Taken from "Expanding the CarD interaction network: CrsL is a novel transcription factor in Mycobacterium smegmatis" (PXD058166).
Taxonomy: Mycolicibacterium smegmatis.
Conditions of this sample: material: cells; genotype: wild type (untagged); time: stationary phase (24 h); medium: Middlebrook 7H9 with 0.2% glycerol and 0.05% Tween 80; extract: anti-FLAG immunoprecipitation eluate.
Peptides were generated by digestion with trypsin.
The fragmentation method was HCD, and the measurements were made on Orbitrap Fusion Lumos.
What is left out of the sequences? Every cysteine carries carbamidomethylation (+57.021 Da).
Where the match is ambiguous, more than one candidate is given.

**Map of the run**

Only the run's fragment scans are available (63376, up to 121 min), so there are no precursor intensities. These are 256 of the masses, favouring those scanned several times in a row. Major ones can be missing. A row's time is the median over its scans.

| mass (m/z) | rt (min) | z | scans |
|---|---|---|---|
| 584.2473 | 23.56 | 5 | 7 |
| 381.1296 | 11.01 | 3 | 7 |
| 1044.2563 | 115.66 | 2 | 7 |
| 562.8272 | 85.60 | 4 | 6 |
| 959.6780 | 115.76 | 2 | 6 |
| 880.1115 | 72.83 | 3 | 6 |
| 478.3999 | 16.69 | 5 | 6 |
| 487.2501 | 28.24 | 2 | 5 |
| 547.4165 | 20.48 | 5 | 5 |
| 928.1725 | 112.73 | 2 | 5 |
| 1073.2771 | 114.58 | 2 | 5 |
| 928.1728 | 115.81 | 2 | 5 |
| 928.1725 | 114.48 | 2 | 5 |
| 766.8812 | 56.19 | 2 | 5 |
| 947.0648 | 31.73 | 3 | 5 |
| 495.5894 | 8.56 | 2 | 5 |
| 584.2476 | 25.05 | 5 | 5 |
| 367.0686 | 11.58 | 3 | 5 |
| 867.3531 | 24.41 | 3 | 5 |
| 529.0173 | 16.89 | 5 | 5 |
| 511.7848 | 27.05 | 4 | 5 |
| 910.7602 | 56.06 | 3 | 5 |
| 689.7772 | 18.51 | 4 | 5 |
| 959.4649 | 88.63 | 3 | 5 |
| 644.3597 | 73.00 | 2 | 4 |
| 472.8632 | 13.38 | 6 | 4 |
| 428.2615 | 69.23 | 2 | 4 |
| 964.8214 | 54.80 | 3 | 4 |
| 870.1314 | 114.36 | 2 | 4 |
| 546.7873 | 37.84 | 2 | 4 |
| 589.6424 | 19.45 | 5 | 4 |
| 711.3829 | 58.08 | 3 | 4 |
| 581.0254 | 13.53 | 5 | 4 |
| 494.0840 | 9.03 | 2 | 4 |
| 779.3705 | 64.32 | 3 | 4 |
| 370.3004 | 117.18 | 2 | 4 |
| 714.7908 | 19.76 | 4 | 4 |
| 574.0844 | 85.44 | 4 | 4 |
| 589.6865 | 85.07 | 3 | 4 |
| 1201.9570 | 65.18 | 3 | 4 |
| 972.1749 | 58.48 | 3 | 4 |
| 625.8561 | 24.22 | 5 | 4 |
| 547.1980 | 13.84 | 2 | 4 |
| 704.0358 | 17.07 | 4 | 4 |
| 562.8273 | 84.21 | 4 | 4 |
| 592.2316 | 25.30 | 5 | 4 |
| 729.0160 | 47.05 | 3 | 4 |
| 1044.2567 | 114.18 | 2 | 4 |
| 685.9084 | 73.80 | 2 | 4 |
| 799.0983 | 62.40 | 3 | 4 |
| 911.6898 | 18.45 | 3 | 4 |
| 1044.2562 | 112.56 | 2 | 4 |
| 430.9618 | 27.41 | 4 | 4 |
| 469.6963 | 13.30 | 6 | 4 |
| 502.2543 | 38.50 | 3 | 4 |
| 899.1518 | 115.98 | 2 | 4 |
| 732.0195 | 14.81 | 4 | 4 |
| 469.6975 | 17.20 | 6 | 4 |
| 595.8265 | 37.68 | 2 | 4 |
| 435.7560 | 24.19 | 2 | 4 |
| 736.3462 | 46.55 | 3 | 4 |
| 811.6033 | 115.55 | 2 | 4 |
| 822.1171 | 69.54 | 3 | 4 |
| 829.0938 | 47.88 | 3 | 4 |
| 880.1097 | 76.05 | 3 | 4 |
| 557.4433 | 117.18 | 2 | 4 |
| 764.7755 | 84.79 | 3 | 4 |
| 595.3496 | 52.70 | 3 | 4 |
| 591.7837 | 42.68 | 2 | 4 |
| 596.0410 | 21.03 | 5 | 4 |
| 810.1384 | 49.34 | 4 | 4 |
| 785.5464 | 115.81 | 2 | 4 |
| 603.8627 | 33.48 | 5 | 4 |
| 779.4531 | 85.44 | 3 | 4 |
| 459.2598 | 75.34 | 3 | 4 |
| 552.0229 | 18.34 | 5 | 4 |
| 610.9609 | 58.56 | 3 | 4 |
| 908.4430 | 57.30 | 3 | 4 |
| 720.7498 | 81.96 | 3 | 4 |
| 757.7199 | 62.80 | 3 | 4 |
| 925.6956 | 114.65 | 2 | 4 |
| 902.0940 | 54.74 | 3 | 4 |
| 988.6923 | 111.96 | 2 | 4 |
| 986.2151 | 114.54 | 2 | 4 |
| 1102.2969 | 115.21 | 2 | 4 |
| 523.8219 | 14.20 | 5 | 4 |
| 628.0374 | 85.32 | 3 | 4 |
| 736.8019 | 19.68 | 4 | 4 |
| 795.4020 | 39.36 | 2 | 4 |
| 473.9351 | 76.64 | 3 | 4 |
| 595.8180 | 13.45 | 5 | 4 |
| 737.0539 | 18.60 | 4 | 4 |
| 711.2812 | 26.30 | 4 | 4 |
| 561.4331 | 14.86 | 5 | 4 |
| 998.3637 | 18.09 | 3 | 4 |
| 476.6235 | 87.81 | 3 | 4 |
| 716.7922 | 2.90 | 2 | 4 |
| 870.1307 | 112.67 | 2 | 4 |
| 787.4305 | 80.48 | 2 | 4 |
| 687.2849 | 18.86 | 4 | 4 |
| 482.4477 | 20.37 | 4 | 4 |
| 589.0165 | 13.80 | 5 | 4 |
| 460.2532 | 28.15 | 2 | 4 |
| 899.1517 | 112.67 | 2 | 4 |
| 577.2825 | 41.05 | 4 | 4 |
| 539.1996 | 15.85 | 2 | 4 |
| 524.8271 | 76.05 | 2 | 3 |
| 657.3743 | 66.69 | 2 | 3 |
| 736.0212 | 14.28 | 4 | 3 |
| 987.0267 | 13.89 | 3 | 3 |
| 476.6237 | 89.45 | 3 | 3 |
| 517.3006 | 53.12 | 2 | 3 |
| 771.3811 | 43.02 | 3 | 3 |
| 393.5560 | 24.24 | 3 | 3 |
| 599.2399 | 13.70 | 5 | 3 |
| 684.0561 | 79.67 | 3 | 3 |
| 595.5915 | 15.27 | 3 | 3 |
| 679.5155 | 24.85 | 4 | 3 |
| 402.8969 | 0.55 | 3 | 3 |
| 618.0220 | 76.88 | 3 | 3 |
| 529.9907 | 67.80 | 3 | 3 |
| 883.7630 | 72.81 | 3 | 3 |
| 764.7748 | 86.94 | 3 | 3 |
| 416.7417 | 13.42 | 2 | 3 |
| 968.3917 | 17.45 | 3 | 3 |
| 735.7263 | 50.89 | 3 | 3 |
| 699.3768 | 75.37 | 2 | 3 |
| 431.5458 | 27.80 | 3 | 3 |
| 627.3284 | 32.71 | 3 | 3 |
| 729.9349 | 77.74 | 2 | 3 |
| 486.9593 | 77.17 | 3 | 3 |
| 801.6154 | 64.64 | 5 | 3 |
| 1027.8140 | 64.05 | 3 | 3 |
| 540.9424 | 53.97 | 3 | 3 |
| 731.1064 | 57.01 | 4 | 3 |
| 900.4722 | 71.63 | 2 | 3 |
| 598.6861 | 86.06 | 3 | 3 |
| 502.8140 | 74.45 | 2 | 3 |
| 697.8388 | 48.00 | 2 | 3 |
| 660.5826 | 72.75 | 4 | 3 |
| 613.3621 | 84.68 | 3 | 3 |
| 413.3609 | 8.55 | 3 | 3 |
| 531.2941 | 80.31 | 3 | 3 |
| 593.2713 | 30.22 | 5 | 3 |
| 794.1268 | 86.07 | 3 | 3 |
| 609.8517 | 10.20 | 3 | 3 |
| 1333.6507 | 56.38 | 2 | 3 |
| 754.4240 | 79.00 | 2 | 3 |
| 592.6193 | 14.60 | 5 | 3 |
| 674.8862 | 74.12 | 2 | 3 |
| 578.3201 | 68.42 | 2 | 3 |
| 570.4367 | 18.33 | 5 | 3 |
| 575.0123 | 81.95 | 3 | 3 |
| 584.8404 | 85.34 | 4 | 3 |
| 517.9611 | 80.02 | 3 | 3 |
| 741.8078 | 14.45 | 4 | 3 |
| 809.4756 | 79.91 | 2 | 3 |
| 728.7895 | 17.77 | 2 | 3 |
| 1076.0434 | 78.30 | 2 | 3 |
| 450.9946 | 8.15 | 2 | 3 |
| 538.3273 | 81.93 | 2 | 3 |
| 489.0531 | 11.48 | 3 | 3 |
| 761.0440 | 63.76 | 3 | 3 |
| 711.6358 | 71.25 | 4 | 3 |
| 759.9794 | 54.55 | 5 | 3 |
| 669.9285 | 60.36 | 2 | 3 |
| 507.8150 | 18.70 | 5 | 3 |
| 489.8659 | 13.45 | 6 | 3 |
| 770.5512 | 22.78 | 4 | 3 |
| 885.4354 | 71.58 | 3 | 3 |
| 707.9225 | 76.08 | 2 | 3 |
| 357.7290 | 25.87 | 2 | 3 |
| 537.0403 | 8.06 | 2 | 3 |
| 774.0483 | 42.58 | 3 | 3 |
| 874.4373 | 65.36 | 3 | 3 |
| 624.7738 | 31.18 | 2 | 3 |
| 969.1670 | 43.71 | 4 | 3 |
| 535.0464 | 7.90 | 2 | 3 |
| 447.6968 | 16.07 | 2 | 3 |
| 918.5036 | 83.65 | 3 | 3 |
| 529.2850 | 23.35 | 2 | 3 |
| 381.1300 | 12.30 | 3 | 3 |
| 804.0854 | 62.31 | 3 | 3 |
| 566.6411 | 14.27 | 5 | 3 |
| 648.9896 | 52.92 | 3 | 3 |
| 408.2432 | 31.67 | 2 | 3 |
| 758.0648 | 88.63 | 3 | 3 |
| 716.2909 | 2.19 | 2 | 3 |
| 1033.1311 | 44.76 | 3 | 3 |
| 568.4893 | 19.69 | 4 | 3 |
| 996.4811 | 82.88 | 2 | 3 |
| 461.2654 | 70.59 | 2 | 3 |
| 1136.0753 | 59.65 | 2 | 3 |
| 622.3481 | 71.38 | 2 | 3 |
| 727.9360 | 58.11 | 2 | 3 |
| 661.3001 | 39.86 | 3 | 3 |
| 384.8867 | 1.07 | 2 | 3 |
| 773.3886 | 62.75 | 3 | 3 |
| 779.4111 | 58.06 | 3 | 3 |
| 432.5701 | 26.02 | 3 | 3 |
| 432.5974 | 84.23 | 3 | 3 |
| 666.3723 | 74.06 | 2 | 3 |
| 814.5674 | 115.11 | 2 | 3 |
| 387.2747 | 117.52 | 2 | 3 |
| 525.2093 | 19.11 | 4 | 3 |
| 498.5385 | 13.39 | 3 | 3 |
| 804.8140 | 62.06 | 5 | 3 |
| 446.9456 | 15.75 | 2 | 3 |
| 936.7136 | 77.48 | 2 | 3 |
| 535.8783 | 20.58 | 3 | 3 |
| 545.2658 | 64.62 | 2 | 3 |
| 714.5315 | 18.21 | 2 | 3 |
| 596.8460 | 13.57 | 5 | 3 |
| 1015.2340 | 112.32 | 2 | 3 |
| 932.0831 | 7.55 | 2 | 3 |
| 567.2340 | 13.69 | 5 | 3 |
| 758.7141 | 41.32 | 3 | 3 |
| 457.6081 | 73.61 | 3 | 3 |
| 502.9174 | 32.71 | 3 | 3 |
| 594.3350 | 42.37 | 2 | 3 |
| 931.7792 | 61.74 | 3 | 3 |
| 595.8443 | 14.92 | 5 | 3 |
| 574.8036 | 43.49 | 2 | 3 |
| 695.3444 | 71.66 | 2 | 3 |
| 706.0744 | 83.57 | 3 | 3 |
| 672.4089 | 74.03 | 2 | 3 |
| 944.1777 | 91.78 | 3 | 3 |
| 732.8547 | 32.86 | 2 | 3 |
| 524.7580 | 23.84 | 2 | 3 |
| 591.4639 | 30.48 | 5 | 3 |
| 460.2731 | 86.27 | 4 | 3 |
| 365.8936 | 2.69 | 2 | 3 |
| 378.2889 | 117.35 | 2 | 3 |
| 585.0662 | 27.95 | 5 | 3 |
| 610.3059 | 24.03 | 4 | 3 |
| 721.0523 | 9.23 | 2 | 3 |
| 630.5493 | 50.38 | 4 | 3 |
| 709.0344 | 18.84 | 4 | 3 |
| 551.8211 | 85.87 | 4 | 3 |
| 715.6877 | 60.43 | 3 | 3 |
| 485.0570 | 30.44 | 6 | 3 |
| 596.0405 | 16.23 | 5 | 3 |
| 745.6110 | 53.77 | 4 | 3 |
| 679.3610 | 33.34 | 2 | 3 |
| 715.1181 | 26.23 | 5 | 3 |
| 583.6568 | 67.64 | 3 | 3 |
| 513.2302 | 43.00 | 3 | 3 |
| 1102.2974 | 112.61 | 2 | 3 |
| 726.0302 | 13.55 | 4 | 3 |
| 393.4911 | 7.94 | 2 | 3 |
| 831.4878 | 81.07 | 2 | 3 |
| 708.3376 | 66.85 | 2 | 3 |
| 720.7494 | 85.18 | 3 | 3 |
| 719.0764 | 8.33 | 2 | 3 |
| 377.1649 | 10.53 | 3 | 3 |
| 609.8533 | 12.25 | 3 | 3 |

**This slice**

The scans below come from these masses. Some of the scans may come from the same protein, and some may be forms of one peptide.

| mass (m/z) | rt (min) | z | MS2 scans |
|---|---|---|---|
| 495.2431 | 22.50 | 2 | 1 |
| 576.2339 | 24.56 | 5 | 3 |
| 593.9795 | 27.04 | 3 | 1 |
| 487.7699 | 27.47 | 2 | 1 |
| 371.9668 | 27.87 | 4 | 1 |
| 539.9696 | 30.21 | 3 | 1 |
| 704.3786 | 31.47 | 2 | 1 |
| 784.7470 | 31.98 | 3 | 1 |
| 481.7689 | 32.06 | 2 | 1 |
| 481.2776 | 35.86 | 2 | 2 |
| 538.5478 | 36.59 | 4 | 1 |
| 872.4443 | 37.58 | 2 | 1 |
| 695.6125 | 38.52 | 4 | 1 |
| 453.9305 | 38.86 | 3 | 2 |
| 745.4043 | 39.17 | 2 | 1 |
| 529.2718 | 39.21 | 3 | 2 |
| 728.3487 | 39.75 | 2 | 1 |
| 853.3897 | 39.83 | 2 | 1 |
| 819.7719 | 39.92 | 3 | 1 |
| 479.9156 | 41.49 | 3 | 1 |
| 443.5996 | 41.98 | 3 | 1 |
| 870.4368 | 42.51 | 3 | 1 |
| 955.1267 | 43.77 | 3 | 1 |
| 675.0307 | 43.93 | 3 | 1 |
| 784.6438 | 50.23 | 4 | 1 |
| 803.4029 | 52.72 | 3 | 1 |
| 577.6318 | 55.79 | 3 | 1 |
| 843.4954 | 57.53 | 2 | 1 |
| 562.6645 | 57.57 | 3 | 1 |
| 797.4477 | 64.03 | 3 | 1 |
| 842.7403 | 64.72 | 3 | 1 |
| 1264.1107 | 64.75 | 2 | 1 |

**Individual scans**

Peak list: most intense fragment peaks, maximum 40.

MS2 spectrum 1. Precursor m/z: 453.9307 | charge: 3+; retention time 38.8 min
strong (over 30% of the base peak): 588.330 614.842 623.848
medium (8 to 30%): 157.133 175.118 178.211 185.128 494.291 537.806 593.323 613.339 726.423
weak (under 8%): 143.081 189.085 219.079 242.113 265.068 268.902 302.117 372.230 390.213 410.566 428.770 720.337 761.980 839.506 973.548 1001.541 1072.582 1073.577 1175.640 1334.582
Proposed peptides:
* IATSMLLGRLER, 99%
Source protein: Phosphoesterase PA-phosphatase related protein (MSMEI_0618, I7G3N2)
Peak annotations:
175.118: y1
372.230: y6²⁺
428.770: y7²⁺
494.291: y8²⁺
537.806: y9²⁺
588.330: y10²⁺
623.848: y11²⁺
185.128: b2
613.339: y5-NH3
726.423: y6-NH3
839.506: y7-NH3
614.842: y11-H2O²⁺
157.133: a2
189.085: int. TS
219.079: int. SM

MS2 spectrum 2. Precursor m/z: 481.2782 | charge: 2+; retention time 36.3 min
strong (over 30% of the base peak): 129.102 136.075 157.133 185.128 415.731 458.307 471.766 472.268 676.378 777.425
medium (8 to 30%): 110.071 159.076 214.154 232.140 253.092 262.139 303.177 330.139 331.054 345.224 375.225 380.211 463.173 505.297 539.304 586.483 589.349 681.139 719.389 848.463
Proposed peptides:
* IATSMLLGR, 99%
Source protein: Phosphoesterase PA-phosphatase related protein (MSMEI_0618, I7G3N2)
Peak annotations:
232.140: y2
345.224: y3
458.307: y4
589.349: y5
676.378: y6
777.425: y7
848.463: y8
185.128: b2
380.211: y7-H2O²⁺
415.731: y8-H2O²⁺
157.133: a2
472.268: precursor-H2O²⁺

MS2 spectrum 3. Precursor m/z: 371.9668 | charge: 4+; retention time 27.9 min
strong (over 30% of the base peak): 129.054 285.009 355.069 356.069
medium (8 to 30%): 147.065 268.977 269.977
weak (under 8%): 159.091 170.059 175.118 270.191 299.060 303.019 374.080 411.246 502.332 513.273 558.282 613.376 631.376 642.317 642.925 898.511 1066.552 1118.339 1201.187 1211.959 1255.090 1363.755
Proposed peptides:
* RIQDEVLENLKK, 90%
Source protein: KanY protein (MSMEI_6117, I7FUI2)
Peak annotations:
502.332: y4
631.376: y5
270.191: b2
513.273: b4
642.317: b5

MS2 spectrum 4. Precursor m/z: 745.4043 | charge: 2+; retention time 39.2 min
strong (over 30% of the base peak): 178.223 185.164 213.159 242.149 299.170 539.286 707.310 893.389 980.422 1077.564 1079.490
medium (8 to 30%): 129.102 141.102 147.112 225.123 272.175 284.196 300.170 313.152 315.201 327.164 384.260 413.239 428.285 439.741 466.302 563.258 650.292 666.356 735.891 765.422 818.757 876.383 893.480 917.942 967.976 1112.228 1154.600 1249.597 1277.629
Proposed peptides:
* LVAEPSGAVSLAGYR, 90%
Source protein: threonine ammonia-lyase (MSMEG_3532, A0QY48)
Peak annotations:
666.356: y6
765.422: y7
893.480: y9
1077.564: y11
539.286: y11²⁺
213.159: b2
284.196: b3
413.239: b4
185.164: a2
313.152: int. PSGA
Likely co-fragmented peptide: LQGIVSWGSGCAQK/2 at m/z 745.87, with y1 147.112, b2 242.149, b3 299.170, y5 563.258, y6 650.292, y7 707.310, y8 893.389, y9 980.422, y10 1079.490, y12 1249.597

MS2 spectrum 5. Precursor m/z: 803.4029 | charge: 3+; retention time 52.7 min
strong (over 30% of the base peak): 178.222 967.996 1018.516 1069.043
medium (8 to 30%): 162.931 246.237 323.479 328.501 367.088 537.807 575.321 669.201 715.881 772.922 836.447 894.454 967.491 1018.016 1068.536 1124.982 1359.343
Proposed peptides:
* SGQTTFDQIATLRWDGGLAQSR, 60%
Source protein: ABC transporter (MSMEG_1704, A0QT42), if the peptide is right
Peak annotations:
715.881: y13²⁺
836.447: y15²⁺
967.491: y17²⁺
1018.016: y18²⁺
1068.536: y19²⁺
967.996: y17²⁺ iso1
1018.516: y18²⁺ iso1
1069.043: y19²⁺ iso1

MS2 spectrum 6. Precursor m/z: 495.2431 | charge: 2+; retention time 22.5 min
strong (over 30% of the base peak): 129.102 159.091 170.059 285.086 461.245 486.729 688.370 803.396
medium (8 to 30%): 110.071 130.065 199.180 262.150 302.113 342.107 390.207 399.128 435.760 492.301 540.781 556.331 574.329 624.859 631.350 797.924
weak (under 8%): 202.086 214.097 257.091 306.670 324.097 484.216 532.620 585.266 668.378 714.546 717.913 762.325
Proposed peptides:
* WDGGLAQSR, 99%
Source protein: ABC transporter (MSMEG_1704, A0QT42)
Peak annotations:
262.150: y2
390.207: y3
461.245: y4
574.329: y5
631.350: y6
688.370: y7
803.396: y8
302.113: b2
486.729: precursor-NH3²⁺
159.091: Imm-W

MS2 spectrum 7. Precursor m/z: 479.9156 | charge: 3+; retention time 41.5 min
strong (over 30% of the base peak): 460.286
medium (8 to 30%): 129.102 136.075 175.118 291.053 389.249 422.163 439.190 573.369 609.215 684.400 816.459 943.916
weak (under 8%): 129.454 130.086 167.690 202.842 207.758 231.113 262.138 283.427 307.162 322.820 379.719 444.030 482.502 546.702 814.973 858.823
Proposed peptides:
* SGQTTFDQIATLR, 90%
Source protein: ABC transporter (MSMEG_1704, A0QT42)
Peak annotations:
175.118: y1
389.249: y3
460.286: y4
573.369: y5
816.459: y7
684.400: y6-NH3

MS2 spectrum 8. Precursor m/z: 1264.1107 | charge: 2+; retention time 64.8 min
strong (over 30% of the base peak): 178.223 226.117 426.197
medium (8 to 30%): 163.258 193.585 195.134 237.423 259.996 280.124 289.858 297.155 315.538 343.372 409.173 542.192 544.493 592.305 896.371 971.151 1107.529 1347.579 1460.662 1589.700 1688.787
Proposed peptides:
* EALPQAEVVELDEDDDIEEVLR via the M+1 peak, 60%
Source protein: Phosphoesterase PA-phosphatase related protein (MSMEI_0618, I7G3N2), if the peptide is right
Peak annotations:
1347.579: y11
1460.662: y12
1589.700: y13
1688.787: y14
592.305: b6-H2O
297.155: int. PQA
426.197: int. PQAE

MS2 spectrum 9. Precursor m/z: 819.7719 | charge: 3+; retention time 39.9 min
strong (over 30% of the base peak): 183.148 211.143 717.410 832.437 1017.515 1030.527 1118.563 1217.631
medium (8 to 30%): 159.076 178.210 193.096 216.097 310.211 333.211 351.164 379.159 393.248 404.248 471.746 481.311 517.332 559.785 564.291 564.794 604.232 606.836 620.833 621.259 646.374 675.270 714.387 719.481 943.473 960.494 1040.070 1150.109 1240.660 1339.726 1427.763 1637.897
Proposed peptides:
* SAGYGNAAKPLPIVTGQDAELASVK, 99%
Source protein: ABC transporter (MSMEG_1704, A0QT42)
Peak annotations:
333.211: y3
404.248: y4
517.332: y5
646.374: y6
717.410: y7
832.437: y8
960.494: y9
1017.515: y10
1118.563: y11
559.785: y11²⁺
1217.631: y12
1427.763: y14
714.387: y14²⁺
1637.897: y16
1040.070: y21²⁺
1150.109: y23²⁺
159.076: b2
216.097: b3
379.159: b4
621.259: b7
1030.527: b11
564.291: b12²⁺
1240.660: b13
620.833: b13²⁺
1339.726: b14
943.473: y9-NH3
471.746: y9-H2O²⁺
604.232: b7-NH3
675.270: b8-NH3
351.164: a4
183.148: int. PL-CO
211.143: int. PL
310.211: int. PIV
564.794: b12²⁺ iso1

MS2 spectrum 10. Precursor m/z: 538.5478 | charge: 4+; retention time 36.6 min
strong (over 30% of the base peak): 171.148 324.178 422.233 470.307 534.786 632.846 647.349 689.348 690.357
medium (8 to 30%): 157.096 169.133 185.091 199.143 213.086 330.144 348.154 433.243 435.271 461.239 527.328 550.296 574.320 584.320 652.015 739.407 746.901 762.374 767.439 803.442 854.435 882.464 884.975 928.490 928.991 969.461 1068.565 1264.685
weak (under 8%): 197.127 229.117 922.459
Proposed peptides:
* VVPSYLLDPVSVDKSNYKK, 99%
Source protein: ABC transporter (MSMEG_1704, A0QT42)
Peak annotations:
767.439: y6
882.464: y7
1068.565: y9
534.786: y9²⁺
584.320: y10²⁺
1264.685: y11
632.846: y11²⁺
422.233: y11³⁺
690.357: y12²⁺
746.901: y13²⁺
803.442: y14²⁺
884.975: y15²⁺
928.490: y16²⁺
199.143: b2
171.148: a2
157.096: int. PS-CO
169.133: int. VP-CO
185.091: int. PS
197.127: int. VP
213.086: int. DP
229.117: int. LD
330.144: int. PSY-H2O
348.154: int. PSY
461.239: int. PSYL
574.320: int. PSYLL
689.348: int. PSYLLD
928.991: y16²⁺ iso1
Likely co-fragmented peptide: TRVIGPDDDPDFLR/3 at m/z 539.27, with y3 435.271, b4 470.307, b5 527.328, y4 550.296, y5 647.349, b7 739.407, y6 762.374, b8 854.435, b9 969.461

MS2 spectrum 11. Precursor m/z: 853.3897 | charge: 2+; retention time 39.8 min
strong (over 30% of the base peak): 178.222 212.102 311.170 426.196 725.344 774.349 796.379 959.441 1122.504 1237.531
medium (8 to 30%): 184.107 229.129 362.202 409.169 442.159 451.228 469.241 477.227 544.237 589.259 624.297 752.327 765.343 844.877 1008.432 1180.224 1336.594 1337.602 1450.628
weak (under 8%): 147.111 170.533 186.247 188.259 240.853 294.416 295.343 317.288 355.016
Proposed peptides:
* GTPNVDYYATFDNTK, 99%
Source protein: ABC transporter (MSMEG_1704, A0QT42)
Peak annotations:
147.111: y1
362.202: y3
477.227: y4
624.297: y5
725.344: y6
796.379: y7
959.441: y8
1122.504: y9
1237.531: y10
1336.594: y11
1450.628: y12
774.349: y13²⁺
469.241: b5
765.343: y13-H2O²⁺
451.228: b5-H2O
844.877: precursor-NH3²⁺
184.107: int. PN-CO
212.102: int. PN
311.170: int. PNV
426.196: int. PNVD
442.159: int. DYY
589.259: int. PNVDY
1337.602: y11 iso1

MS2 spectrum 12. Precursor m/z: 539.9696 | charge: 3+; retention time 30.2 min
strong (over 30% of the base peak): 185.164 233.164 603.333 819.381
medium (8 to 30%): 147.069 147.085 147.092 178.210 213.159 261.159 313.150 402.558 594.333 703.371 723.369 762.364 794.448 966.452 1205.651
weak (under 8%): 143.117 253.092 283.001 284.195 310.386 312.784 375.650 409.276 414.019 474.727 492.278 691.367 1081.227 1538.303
Against scan 4, the neutral mass is about 128.09 Da heavier. Recurring here: that scan's b2 and b3. Moved by the same mass, divided by the ion's charge: that scan's y6 to 794.448 (y7 here), y11 to 1205.651 (y12 here), y11²⁺ to 603.333 (y12²⁺ here).
Proposed peptides:
* LVAEPSGAVSLAGYRK, 90%
Source protein: threonine ammonia-lyase (MSMEG_3532, A0QY48)
Peak annotations:
594.333: y5
794.448: y7
1205.651: y12
603.333: y12²⁺
703.371: y14²⁺
213.159: b2
284.195: b3
492.278: b5-H2O
185.164: a2
313.150: int. PSGA

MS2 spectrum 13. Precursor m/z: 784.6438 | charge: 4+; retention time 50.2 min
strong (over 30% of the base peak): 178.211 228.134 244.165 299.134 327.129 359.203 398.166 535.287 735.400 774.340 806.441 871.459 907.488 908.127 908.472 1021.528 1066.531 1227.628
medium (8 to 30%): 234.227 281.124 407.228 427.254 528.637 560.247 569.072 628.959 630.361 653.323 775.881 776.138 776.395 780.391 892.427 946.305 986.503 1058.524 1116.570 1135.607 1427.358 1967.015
Proposed peptides:
* QGSAAYVDLVCLNDKHMVLNTASIGAYPK, 90%
Source protein: Phosphoesterase PA-phosphatase related protein (MSMEI_0618, I7G3N2)
Peak annotations:
244.165: y2
407.228: y3
535.287: y5
735.400: y7
806.441: y8
907.488: y9
1021.528: y10
1066.531: y19²⁺
359.203: y7-H2O²⁺
327.129: b4-NH3
398.166: b5-NH3
560.247: b6-H2O
774.340: b8-H2O
780.391: precursor-NH3⁴⁺
228.134: int. LN
427.254: int. VDLV

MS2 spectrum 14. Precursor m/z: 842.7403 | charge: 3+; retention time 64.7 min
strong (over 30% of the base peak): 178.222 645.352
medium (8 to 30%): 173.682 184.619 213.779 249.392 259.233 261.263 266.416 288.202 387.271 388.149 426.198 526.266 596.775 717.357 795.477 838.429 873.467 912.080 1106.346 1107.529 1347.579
Proposed peptides:
* EALPQAEVVELDEDDDIEEVLR, 90%
Source protein: Phosphoesterase PA-phosphatase related protein (MSMEI_0618, I7G3N2)
Peak annotations:
288.202: y2
387.271: y3
645.352: y5
873.467: y7
1347.579: y11
838.429: b8
426.198: int. PQAE

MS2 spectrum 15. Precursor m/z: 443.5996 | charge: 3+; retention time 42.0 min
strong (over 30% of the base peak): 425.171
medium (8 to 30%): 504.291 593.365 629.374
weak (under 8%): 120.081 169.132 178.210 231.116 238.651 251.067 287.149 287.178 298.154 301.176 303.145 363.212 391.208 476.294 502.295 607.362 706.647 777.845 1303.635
Proposed peptides:
* YRALPVFRPLP, 99%
Source protein: Phosphoesterase PA-phosphatase related protein (MSMEI_0618, I7G3N2)
Peak annotations:
629.374: y5
391.208: b3
504.291: b4
301.176: b5²⁺
502.295: b8²⁺
607.362: b10²⁺
303.145: b2-NH3
363.212: a3
476.294: a4
120.081: Imm-F

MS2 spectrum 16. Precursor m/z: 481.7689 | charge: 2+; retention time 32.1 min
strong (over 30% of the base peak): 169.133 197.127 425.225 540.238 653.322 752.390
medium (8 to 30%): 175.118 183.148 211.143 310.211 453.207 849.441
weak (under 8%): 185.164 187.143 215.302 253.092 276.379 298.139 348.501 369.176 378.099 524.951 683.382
Proposed peptides:
* IPVISYDR, 99%
Source protein: ABC transporter (MSMEG_1704, A0QT42)
Peak annotations:
175.118: y1
453.207: y3
540.238: y4
653.322: y5
752.390: y6
849.441: y7
425.225: y7²⁺
211.143: b2
310.211: b3
183.148: a2
169.133: int. PV-CO
197.127: int. PV

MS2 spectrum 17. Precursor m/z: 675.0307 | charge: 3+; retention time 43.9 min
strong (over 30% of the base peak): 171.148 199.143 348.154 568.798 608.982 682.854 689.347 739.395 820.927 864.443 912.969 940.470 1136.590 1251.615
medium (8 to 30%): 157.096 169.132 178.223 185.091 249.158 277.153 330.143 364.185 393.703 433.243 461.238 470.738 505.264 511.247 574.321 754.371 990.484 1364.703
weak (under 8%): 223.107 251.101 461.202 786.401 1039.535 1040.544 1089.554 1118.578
Against scan 10, this peptide measures about 128.09 Da lighter. The peaks in common include scan 10's b2. Moved by the same mass, divided by the ion's charge: that scan's y7 to 754.371 (y6 here), y9 to 940.470 (y8 here), y9²⁺ to 470.738 (y8²⁺ here), y11 to 1136.590 (y10 here), y11²⁺ to 568.798 (y10²⁺ here).
Proposed peptides:
* VVPSYLLDPVSVDKSNYK, 99%
Source protein: ABC transporter (MSMEG_1704, A0QT42)
Peak annotations:
511.247: y4
754.371: y6
940.470: y8
470.738: y8²⁺
1039.535: y9
1136.590: y10
568.798: y10²⁺
1251.615: y11
1364.703: y12
682.854: y12²⁺
739.395: y13²⁺
820.927: y14²⁺
864.443: y15²⁺
912.969: y16²⁺
608.982: y16³⁺
199.143: b2
1118.578: y10-H2O
171.148: a2
157.096: int. PS-CO
185.091: int. PS
223.107: int. SY-CO
249.158: int. YL-CO
251.101: int. SY
277.153: int. YL
330.143: int. PSY-H2O
348.154: int. PSY
364.185: int. SYL
461.238: int. PSYL
505.264: int. YLLD
574.321: int. PSYLL
689.347: int. PSYLLD
1040.544: y9 iso1

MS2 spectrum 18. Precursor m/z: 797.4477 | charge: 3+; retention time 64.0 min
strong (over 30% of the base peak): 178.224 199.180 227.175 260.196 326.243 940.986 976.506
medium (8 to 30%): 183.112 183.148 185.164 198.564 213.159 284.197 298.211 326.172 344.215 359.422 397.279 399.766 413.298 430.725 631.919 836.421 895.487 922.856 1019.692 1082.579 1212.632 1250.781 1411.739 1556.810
Proposed peptides:
* LLVIAPIDGSSLTNTLQHAADLK, 90%
Source protein: ABC transporter (MSMEG_1704, A0QT42)
Peak annotations:
260.196: y2
1411.739: y13
940.986: y18²⁺
976.506: y19²⁺
1082.579: y21²⁺
227.175: b2
326.243: b3
199.180: a2
185.164: int. LV-CO
213.159: int. LV
284.197: int. VIA
326.172: int. PID
397.279: int. LVIA

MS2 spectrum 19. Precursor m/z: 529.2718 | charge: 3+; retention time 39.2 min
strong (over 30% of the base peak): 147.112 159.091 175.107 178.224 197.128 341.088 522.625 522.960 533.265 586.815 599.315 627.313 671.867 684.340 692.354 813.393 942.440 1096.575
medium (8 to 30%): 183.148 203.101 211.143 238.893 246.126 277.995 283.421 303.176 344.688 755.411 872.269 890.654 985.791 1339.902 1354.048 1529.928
Proposed peptides:
* TTWTGAGGVKGFFEK, 90%
Source protein: KanY protein (MSMEI_6117, I7FUI2)
Peak annotations:
147.112: y1
627.313: y5
755.411: y6
1096.575: y11
599.315: y12²⁺
692.354: y13²⁺
203.101: b2
813.393: b9-H2O
175.107: a2
159.091: Imm-W

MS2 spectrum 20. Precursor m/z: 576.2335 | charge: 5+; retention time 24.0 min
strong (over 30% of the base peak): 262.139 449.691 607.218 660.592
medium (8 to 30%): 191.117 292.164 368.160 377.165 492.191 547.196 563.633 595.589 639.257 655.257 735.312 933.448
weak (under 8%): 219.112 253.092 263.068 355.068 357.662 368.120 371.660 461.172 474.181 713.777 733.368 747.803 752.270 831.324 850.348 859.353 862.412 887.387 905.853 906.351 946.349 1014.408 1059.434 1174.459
Proposed peptides: no peptide assigned

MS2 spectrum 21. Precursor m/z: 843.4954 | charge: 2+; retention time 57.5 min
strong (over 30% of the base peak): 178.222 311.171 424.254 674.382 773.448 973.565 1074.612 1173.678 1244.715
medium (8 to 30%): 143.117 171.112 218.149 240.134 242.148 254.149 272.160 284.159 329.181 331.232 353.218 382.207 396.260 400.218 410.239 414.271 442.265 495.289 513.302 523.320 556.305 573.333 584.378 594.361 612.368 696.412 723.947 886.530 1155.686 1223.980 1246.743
Proposed peptides:
* GIASLAVTSLVTNQIAK, 99%
Source protein: Phosphoesterase PA-phosphatase related protein (MSMEI_0618, I7G3N2)
Peak annotations:
218.149: y2
331.232: y3
573.333: y5
674.382: y6
773.448: y7
886.530: y8
973.565: y9
1074.612: y10
1173.678: y11
1244.715: y12
171.112: b2
242.148: b3
329.181: b4
442.265: b5
513.302: b6
612.368: b7
556.305: y5-NH3
311.171: b4-H2O
424.254: b5-H2O
495.289: b6-H2O
594.361: b7-H2O
143.117: a2
414.271: a5
584.378: a7
254.149: int. IAS-H2O
272.160: int. IAS

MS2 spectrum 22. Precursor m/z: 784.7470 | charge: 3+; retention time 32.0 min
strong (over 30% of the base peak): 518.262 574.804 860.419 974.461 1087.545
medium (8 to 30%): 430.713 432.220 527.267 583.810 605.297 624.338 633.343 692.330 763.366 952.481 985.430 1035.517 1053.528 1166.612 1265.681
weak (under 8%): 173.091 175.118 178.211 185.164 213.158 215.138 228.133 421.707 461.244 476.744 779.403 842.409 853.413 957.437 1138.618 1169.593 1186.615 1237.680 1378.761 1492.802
Proposed peptides:
* TAPRPEGSGVTLVINPASGSGTGAR, 99%
Source protein: Phosphoesterase PA-phosphatase related protein (MSMEI_0618, I7G3N2)
Peak annotations:
175.118: y1
461.244: y5
605.297: y7
692.330: y8
763.366: y9
860.419: y10
430.713: y10²⁺
974.461: y11
1087.545: y12
1186.615: y13
173.091: b2
853.413: b9
952.481: b10
476.744: b10²⁺
1053.528: b11
527.267: b11²⁺
1166.612: b12
583.810: b12²⁺
1265.681: b13
633.343: b13²⁺
1378.761: b14
1492.802: b15
842.409: y10-H2O
421.707: y10-H2O²⁺
957.437: y11-NH3
1169.593: y13-NH3
1035.517: b11-H2O
518.262: b11-H2O²⁺
574.804: b12-H2O²⁺
624.338: b13-H2O²⁺
1138.618: a12
1237.680: a13
185.164: int. LV-CO
213.158: int. LV
215.138: int. TL
228.133: int. IN

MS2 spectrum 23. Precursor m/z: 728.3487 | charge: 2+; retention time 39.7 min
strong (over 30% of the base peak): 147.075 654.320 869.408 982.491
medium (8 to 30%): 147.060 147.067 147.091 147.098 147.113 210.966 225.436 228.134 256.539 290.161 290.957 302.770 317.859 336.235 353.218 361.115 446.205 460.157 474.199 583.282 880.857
Proposed peptides:
* MDNLLSQAYTSGR, 90%
Source protein: ABC transporter (MSMEG_1704, A0QT42)
Peak annotations:
583.282: y5
654.320: y6
869.408: y8
982.491: y9
361.115: b3
474.199: b4
446.205: a4
228.134: int. NL

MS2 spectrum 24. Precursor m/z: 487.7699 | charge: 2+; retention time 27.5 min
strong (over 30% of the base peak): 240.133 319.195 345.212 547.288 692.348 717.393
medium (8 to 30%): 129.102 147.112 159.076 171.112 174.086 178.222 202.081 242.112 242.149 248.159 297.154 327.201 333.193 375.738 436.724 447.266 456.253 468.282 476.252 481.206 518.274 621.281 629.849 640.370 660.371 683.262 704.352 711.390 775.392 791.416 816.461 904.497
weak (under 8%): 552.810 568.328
Proposed peptides:
* GTVGIAMPTK, 99%
Source protein: ABC transporter (MSMEG_1704, A0QT42)
Peak annotations:
147.112: y1
248.159: y2
345.212: y3
476.252: y4
547.288: y5
660.371: y6
717.393: y7
816.461: y8
159.076: b2
129.102: y1-H2O
327.201: y3-H2O
240.133: b3-H2O
297.154: b4-H2O
171.112: int. GI
242.149: int. GIA
Likely co-fragmented peptide: NSPGSIIVNMSGKR/3 at m/z 487.26, with b2 202.081, y4 447.266, y6 692.348, y7 791.416, y8 904.497

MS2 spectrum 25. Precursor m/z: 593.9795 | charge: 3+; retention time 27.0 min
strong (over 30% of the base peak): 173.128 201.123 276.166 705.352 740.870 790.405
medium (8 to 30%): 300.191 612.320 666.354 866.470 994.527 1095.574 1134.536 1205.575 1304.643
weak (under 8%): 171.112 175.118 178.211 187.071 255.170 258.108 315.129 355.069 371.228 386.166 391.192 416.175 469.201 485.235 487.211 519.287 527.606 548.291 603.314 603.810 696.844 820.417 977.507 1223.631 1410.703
Proposed peptides:
* SIVAGEQTQTVFKDTR, 99%
Source protein: ABC transporter (MSMEG_1704, A0QT42)
Peak annotations:
175.118: y1
276.166: y2
391.192: y3
519.287: y4
666.354: y5
866.470: y7
994.527: y8
1095.574: y9
548.291: y9²⁺
1223.631: y10
612.320: y10²⁺
705.352: y12²⁺
740.870: y13²⁺
790.405: y14²⁺
201.123: b2
300.191: b3
371.228: b4
977.507: y8-NH3
603.314: y10-H2O²⁺
603.810: y10-NH3²⁺
696.844: y12-NH3²⁺
173.128: a2
171.112: int. VA
187.071: int. GE
258.108: int. EQ
315.129: int. GEQ
386.166: int. AGEQ
416.175: int. GEQT
487.211: int. EQTQ

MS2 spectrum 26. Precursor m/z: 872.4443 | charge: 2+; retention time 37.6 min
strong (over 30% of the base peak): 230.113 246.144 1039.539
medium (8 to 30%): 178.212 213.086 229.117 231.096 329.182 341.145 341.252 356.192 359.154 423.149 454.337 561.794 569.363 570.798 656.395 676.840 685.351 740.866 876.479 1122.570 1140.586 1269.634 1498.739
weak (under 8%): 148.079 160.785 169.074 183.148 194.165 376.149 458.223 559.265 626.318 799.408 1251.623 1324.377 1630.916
Proposed peptides:
* KVLIDSGYYTETQVQ, 99%
Source protein: ABC transporter (MSMEG_1704, A0QT42)
Peak annotations:
246.144: y2
341.252: b3
454.337: b4
569.363: b5
656.395: b6
876.479: b8
1039.539: b9
1140.586: b10
570.798: b10²⁺
1269.634: b11
1498.739: b13
799.408: b14²⁺
229.117: y2-NH3
356.192: y3-H2O
458.223: y4-NH3
1122.570: b10-H2O
561.794: b10-H2O²⁺
1251.623: b11-H2O
626.318: b11-H2O²⁺
676.840: b12-H2O²⁺
740.866: b13-H2O²⁺
213.086: int. TE-H2O
230.113: int. TQ
231.096: int. TE
329.182: int. TQV
341.145: int. ETQ-H2O
359.154: int. ETQ
423.149: int. DSGY

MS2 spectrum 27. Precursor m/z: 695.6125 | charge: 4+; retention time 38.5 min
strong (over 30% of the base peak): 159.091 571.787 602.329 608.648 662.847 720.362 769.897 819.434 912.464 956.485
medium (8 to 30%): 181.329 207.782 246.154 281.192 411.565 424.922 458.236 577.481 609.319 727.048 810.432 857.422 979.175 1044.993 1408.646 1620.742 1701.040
Proposed peptides:
* DMQKVPSAVWVVDTNKEHIAVGEAR, 90%
Source protein: Small ribosomal subunit protein uS2 (rpsB, A0QVB8)
Peak annotations:
246.154: y2
602.329: y6
662.847: y12²⁺
720.362: y13²⁺
769.897: y14²⁺
819.434: y15²⁺
912.464: y16²⁺
608.648: y16³⁺
857.422: b8
956.485: b9
571.787: b10²⁺
810.432: y15-H2O²⁺
159.091: Imm-W

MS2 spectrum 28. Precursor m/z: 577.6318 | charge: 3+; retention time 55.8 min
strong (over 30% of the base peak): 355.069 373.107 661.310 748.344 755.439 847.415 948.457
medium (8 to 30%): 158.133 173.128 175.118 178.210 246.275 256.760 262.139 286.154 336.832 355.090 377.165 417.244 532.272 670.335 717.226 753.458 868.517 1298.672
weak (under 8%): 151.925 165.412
Proposed peptides:
* QVIDDVITVSEDEIR, 99%
Source protein: threonine ammonia-lyase (MSMEG_3532, A0QY48)
Peak annotations:
175.118: y1
417.244: y3
532.272: y4
661.310: y5
748.344: y6
847.415: y7
948.457: y8
670.335: b6

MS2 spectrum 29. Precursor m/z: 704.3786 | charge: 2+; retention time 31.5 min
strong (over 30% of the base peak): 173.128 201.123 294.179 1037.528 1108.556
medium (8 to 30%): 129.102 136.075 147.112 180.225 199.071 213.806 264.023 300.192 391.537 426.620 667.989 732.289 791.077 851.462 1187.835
Compared with scan 25, this peptide measures about 372.17 Da lighter. The peaks in common include scan 25's b2 and b3. Moved by the same mass: that scan's y4 to 147.112 (y1 here), y5 to 294.179 (y2 here), y10 to 851.462 (y7 here).
Proposed peptides:
* SIVAGEQTQTVFK, 99%
Source protein: ABC transporter (MSMEG_1704, A0QT42)
Peak annotations:
147.112: y1
294.179: y2
851.462: y7
1037.528: y9
1108.556: y10
201.123: b2
300.192: b3
129.102: y1-H2O
173.128: a2

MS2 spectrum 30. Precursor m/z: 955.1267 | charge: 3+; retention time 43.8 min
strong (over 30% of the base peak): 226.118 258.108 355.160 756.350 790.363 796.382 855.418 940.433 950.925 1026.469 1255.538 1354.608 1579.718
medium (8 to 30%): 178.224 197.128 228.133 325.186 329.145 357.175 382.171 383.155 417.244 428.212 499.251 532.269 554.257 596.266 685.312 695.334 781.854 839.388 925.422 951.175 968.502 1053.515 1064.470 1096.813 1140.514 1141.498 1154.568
Proposed peptides:
* AAVQEADAVLTGGTPQVNDTETYDNGVK, 99%
Source protein: ABC transporter (MSMEG_1704, A0QT42)
Peak annotations:
417.244: y4
532.269: y5
695.334: y6
796.382: y7
925.422: y8
1026.469: y9
1141.498: y10
1255.538: y11
1354.608: y12
1579.718: y14
790.363: y14²⁺
499.251: b5
685.312: b7
756.350: b8
855.418: b9
968.502: b10
781.854: y14-NH3²⁺
226.118: int. PQ
228.133: int. VQ
258.108: int. QE
325.186: int. PQV
329.145: int. QEA
357.175: int. VQE
428.212: int. AVQE
554.257: int. PQVND

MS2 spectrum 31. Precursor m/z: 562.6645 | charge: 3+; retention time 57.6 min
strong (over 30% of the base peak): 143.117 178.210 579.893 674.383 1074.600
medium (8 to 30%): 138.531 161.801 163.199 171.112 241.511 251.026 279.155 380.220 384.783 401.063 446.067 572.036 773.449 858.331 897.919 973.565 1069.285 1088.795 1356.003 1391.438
Same neutral mass as scan 21, in a different charge state and at about the same time. Recurring here: that scan's b2, y6, y7 and y9.
Proposed peptides:
* GIASLAVTSLVTNQIAK, 90%
Source protein: Phosphoesterase PA-phosphatase related protein (MSMEI_0618, I7G3N2)
Peak annotations:
674.383: y6
773.449: y7
973.565: y9
171.112: b2
143.117: a2

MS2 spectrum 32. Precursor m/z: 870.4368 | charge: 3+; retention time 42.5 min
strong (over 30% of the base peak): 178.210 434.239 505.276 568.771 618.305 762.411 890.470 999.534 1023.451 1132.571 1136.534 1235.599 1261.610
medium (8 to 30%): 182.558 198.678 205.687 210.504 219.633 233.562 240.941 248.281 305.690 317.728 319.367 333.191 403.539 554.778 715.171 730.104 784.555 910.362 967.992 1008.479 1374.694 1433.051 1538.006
Proposed peptides:
* ILSSHYSGYQVLEGGQGAGTVATWK, 90%
Source protein: KanY protein (MSMEI_6117, I7FUI2)
Peak annotations:
333.191: y2
434.239: y3
505.276: y4
762.411: y7
890.470: y9
1132.571: y12
1261.610: y13
1374.694: y14
1008.479: b9
1136.534: b10
568.771: b10²⁺
1235.599: b11
618.305: b11²⁺

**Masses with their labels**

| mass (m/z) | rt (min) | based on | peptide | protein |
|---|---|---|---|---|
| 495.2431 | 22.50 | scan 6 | WDGGLAQSR | ABC transporter (A0QT42) |
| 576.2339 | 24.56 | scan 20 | unknown | - |
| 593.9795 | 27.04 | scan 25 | SIVAGEQTQTVFKDTR | ABC transporter (A0QT42) |
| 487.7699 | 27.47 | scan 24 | GTVGIAMPTK | ABC transporter (A0QT42) |
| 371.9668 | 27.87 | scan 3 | RIQDEVLENLKK | KanY protein (I7FUI2) |
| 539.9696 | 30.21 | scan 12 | LVAEPSGAVSLAGYRK | threonine ammonia-lyase (A0QY48) |
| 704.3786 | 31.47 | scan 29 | SIVAGEQTQTVFK | ABC transporter (A0QT42) |
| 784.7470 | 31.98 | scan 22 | TAPRPEGSGVTLVINPASGSGTGAR | Phosphoesterase PA-phosphatase related protein (I7G3N2) |
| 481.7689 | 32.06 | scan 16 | IPVISYDR | ABC transporter (A0QT42) |
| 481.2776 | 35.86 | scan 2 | IATSMLLGR | Phosphoesterase PA-phosphatase related protein (I7G3N2) |
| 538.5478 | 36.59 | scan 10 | VVPSYLLDPVSVDKSNYKK | ABC transporter (A0QT42) |
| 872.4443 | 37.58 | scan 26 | KVLIDSGYYTETQVQ | ABC transporter (A0QT42) |
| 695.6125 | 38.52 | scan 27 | DMQKVPSAVWVVDTNKEHIAVGEAR | rpsB |
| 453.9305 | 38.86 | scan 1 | IATSMLLGRLER | Phosphoesterase PA-phosphatase related protein (I7G3N2) |
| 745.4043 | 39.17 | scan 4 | LVAEPSGAVSLAGYR | threonine ammonia-lyase (A0QY48) |
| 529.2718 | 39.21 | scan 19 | TTWTGAGGVKGFFEK | KanY protein (I7FUI2) |
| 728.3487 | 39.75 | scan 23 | MDNLLSQAYTSGR | ABC transporter (A0QT42) |
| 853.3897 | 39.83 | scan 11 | GTPNVDYYATFDNTK | ABC transporter (A0QT42) |
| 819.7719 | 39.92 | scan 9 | SAGYGNAAKPLPIVTGQDAELASVK | ABC transporter (A0QT42) |
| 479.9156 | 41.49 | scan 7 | SGQTTFDQIATLR | ABC transporter (A0QT42) |
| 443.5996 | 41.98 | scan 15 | YRALPVFRPLP | Phosphoesterase PA-phosphatase related protein (I7G3N2) |
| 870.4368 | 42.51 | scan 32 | ILSSHYSGYQVLEGGQGAGTVATWK | KanY protein (I7FUI2) |
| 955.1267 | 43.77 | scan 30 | AAVQEADAVLTGGTPQVNDTETYDNGVK | ABC transporter (A0QT42) |
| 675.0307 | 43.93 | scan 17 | VVPSYLLDPVSVDKSNYK | ABC transporter (A0QT42) |
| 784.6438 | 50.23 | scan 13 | QGSAAYVDLVCLNDKHMVLNTASIGAYPK | Phosphoesterase PA-phosphatase related protein (I7G3N2) |
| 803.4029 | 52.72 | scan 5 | SGQTTFDQIATLRWDGGLAQSR (uncertain) | ABC transporter (A0QT42), if the peptide is right |
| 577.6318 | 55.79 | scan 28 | QVIDDVITVSEDEIR | threonine ammonia-lyase (A0QY48) |
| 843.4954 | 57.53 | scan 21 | GIASLAVTSLVTNQIAK | Phosphoesterase PA-phosphatase related protein (I7G3N2) |
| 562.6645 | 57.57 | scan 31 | GIASLAVTSLVTNQIAK | Phosphoesterase PA-phosphatase related protein (I7G3N2) |
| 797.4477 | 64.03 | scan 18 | LLVIAPIDGSSLTNTLQHAADLK | ABC transporter (A0QT42) |
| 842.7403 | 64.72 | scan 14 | EALPQAEVVELDEDDDIEEVLR | Phosphoesterase PA-phosphatase related protein (I7G3N2) |
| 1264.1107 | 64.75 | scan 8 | EALPQAEVVELDEDDDIEEVLR via the M+1 peak (uncertain) | Phosphoesterase PA-phosphatase related protein (I7G3N2), if the peptide is right |

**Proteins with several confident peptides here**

- Scans 1, 2, 13, 14, 15, 21, 22 and 31: 7 peptides of Phosphoesterase PA-phosphatase related protein (MSMEI_0618, I7G3N2). These scans cover residues 68-84, 196-220, 227-248, 309-337, 424-435 and 477-487 of its 487 residues. Scan 8 may belong here too.
- Scans 3, 19 and 32: 3 peptides of KanY protein (MSMEI_6117, I7FUI2). These scans cover residues 33-57, 107-121 and 130-141 of its 145 residues.
- Scans 4, 12 and 28: 3 peptides of threonine ammonia-lyase (MSMEG_3532, A0QY48). These scans cover residues 246-260 and 272-287 of its 316 residues.
- Scans 6, 7, 9, 10, 11, 16, 17, 18, 23, 24, 25, 26, 29 and 30: 14 peptides of ABC transporter (MSMEG_1704, A0QT42). These scans cover residues 39-48, 97-127, 131-145, 205-239, 260-300 and 305-365 of its 365 residues. Scan 5 may belong here too.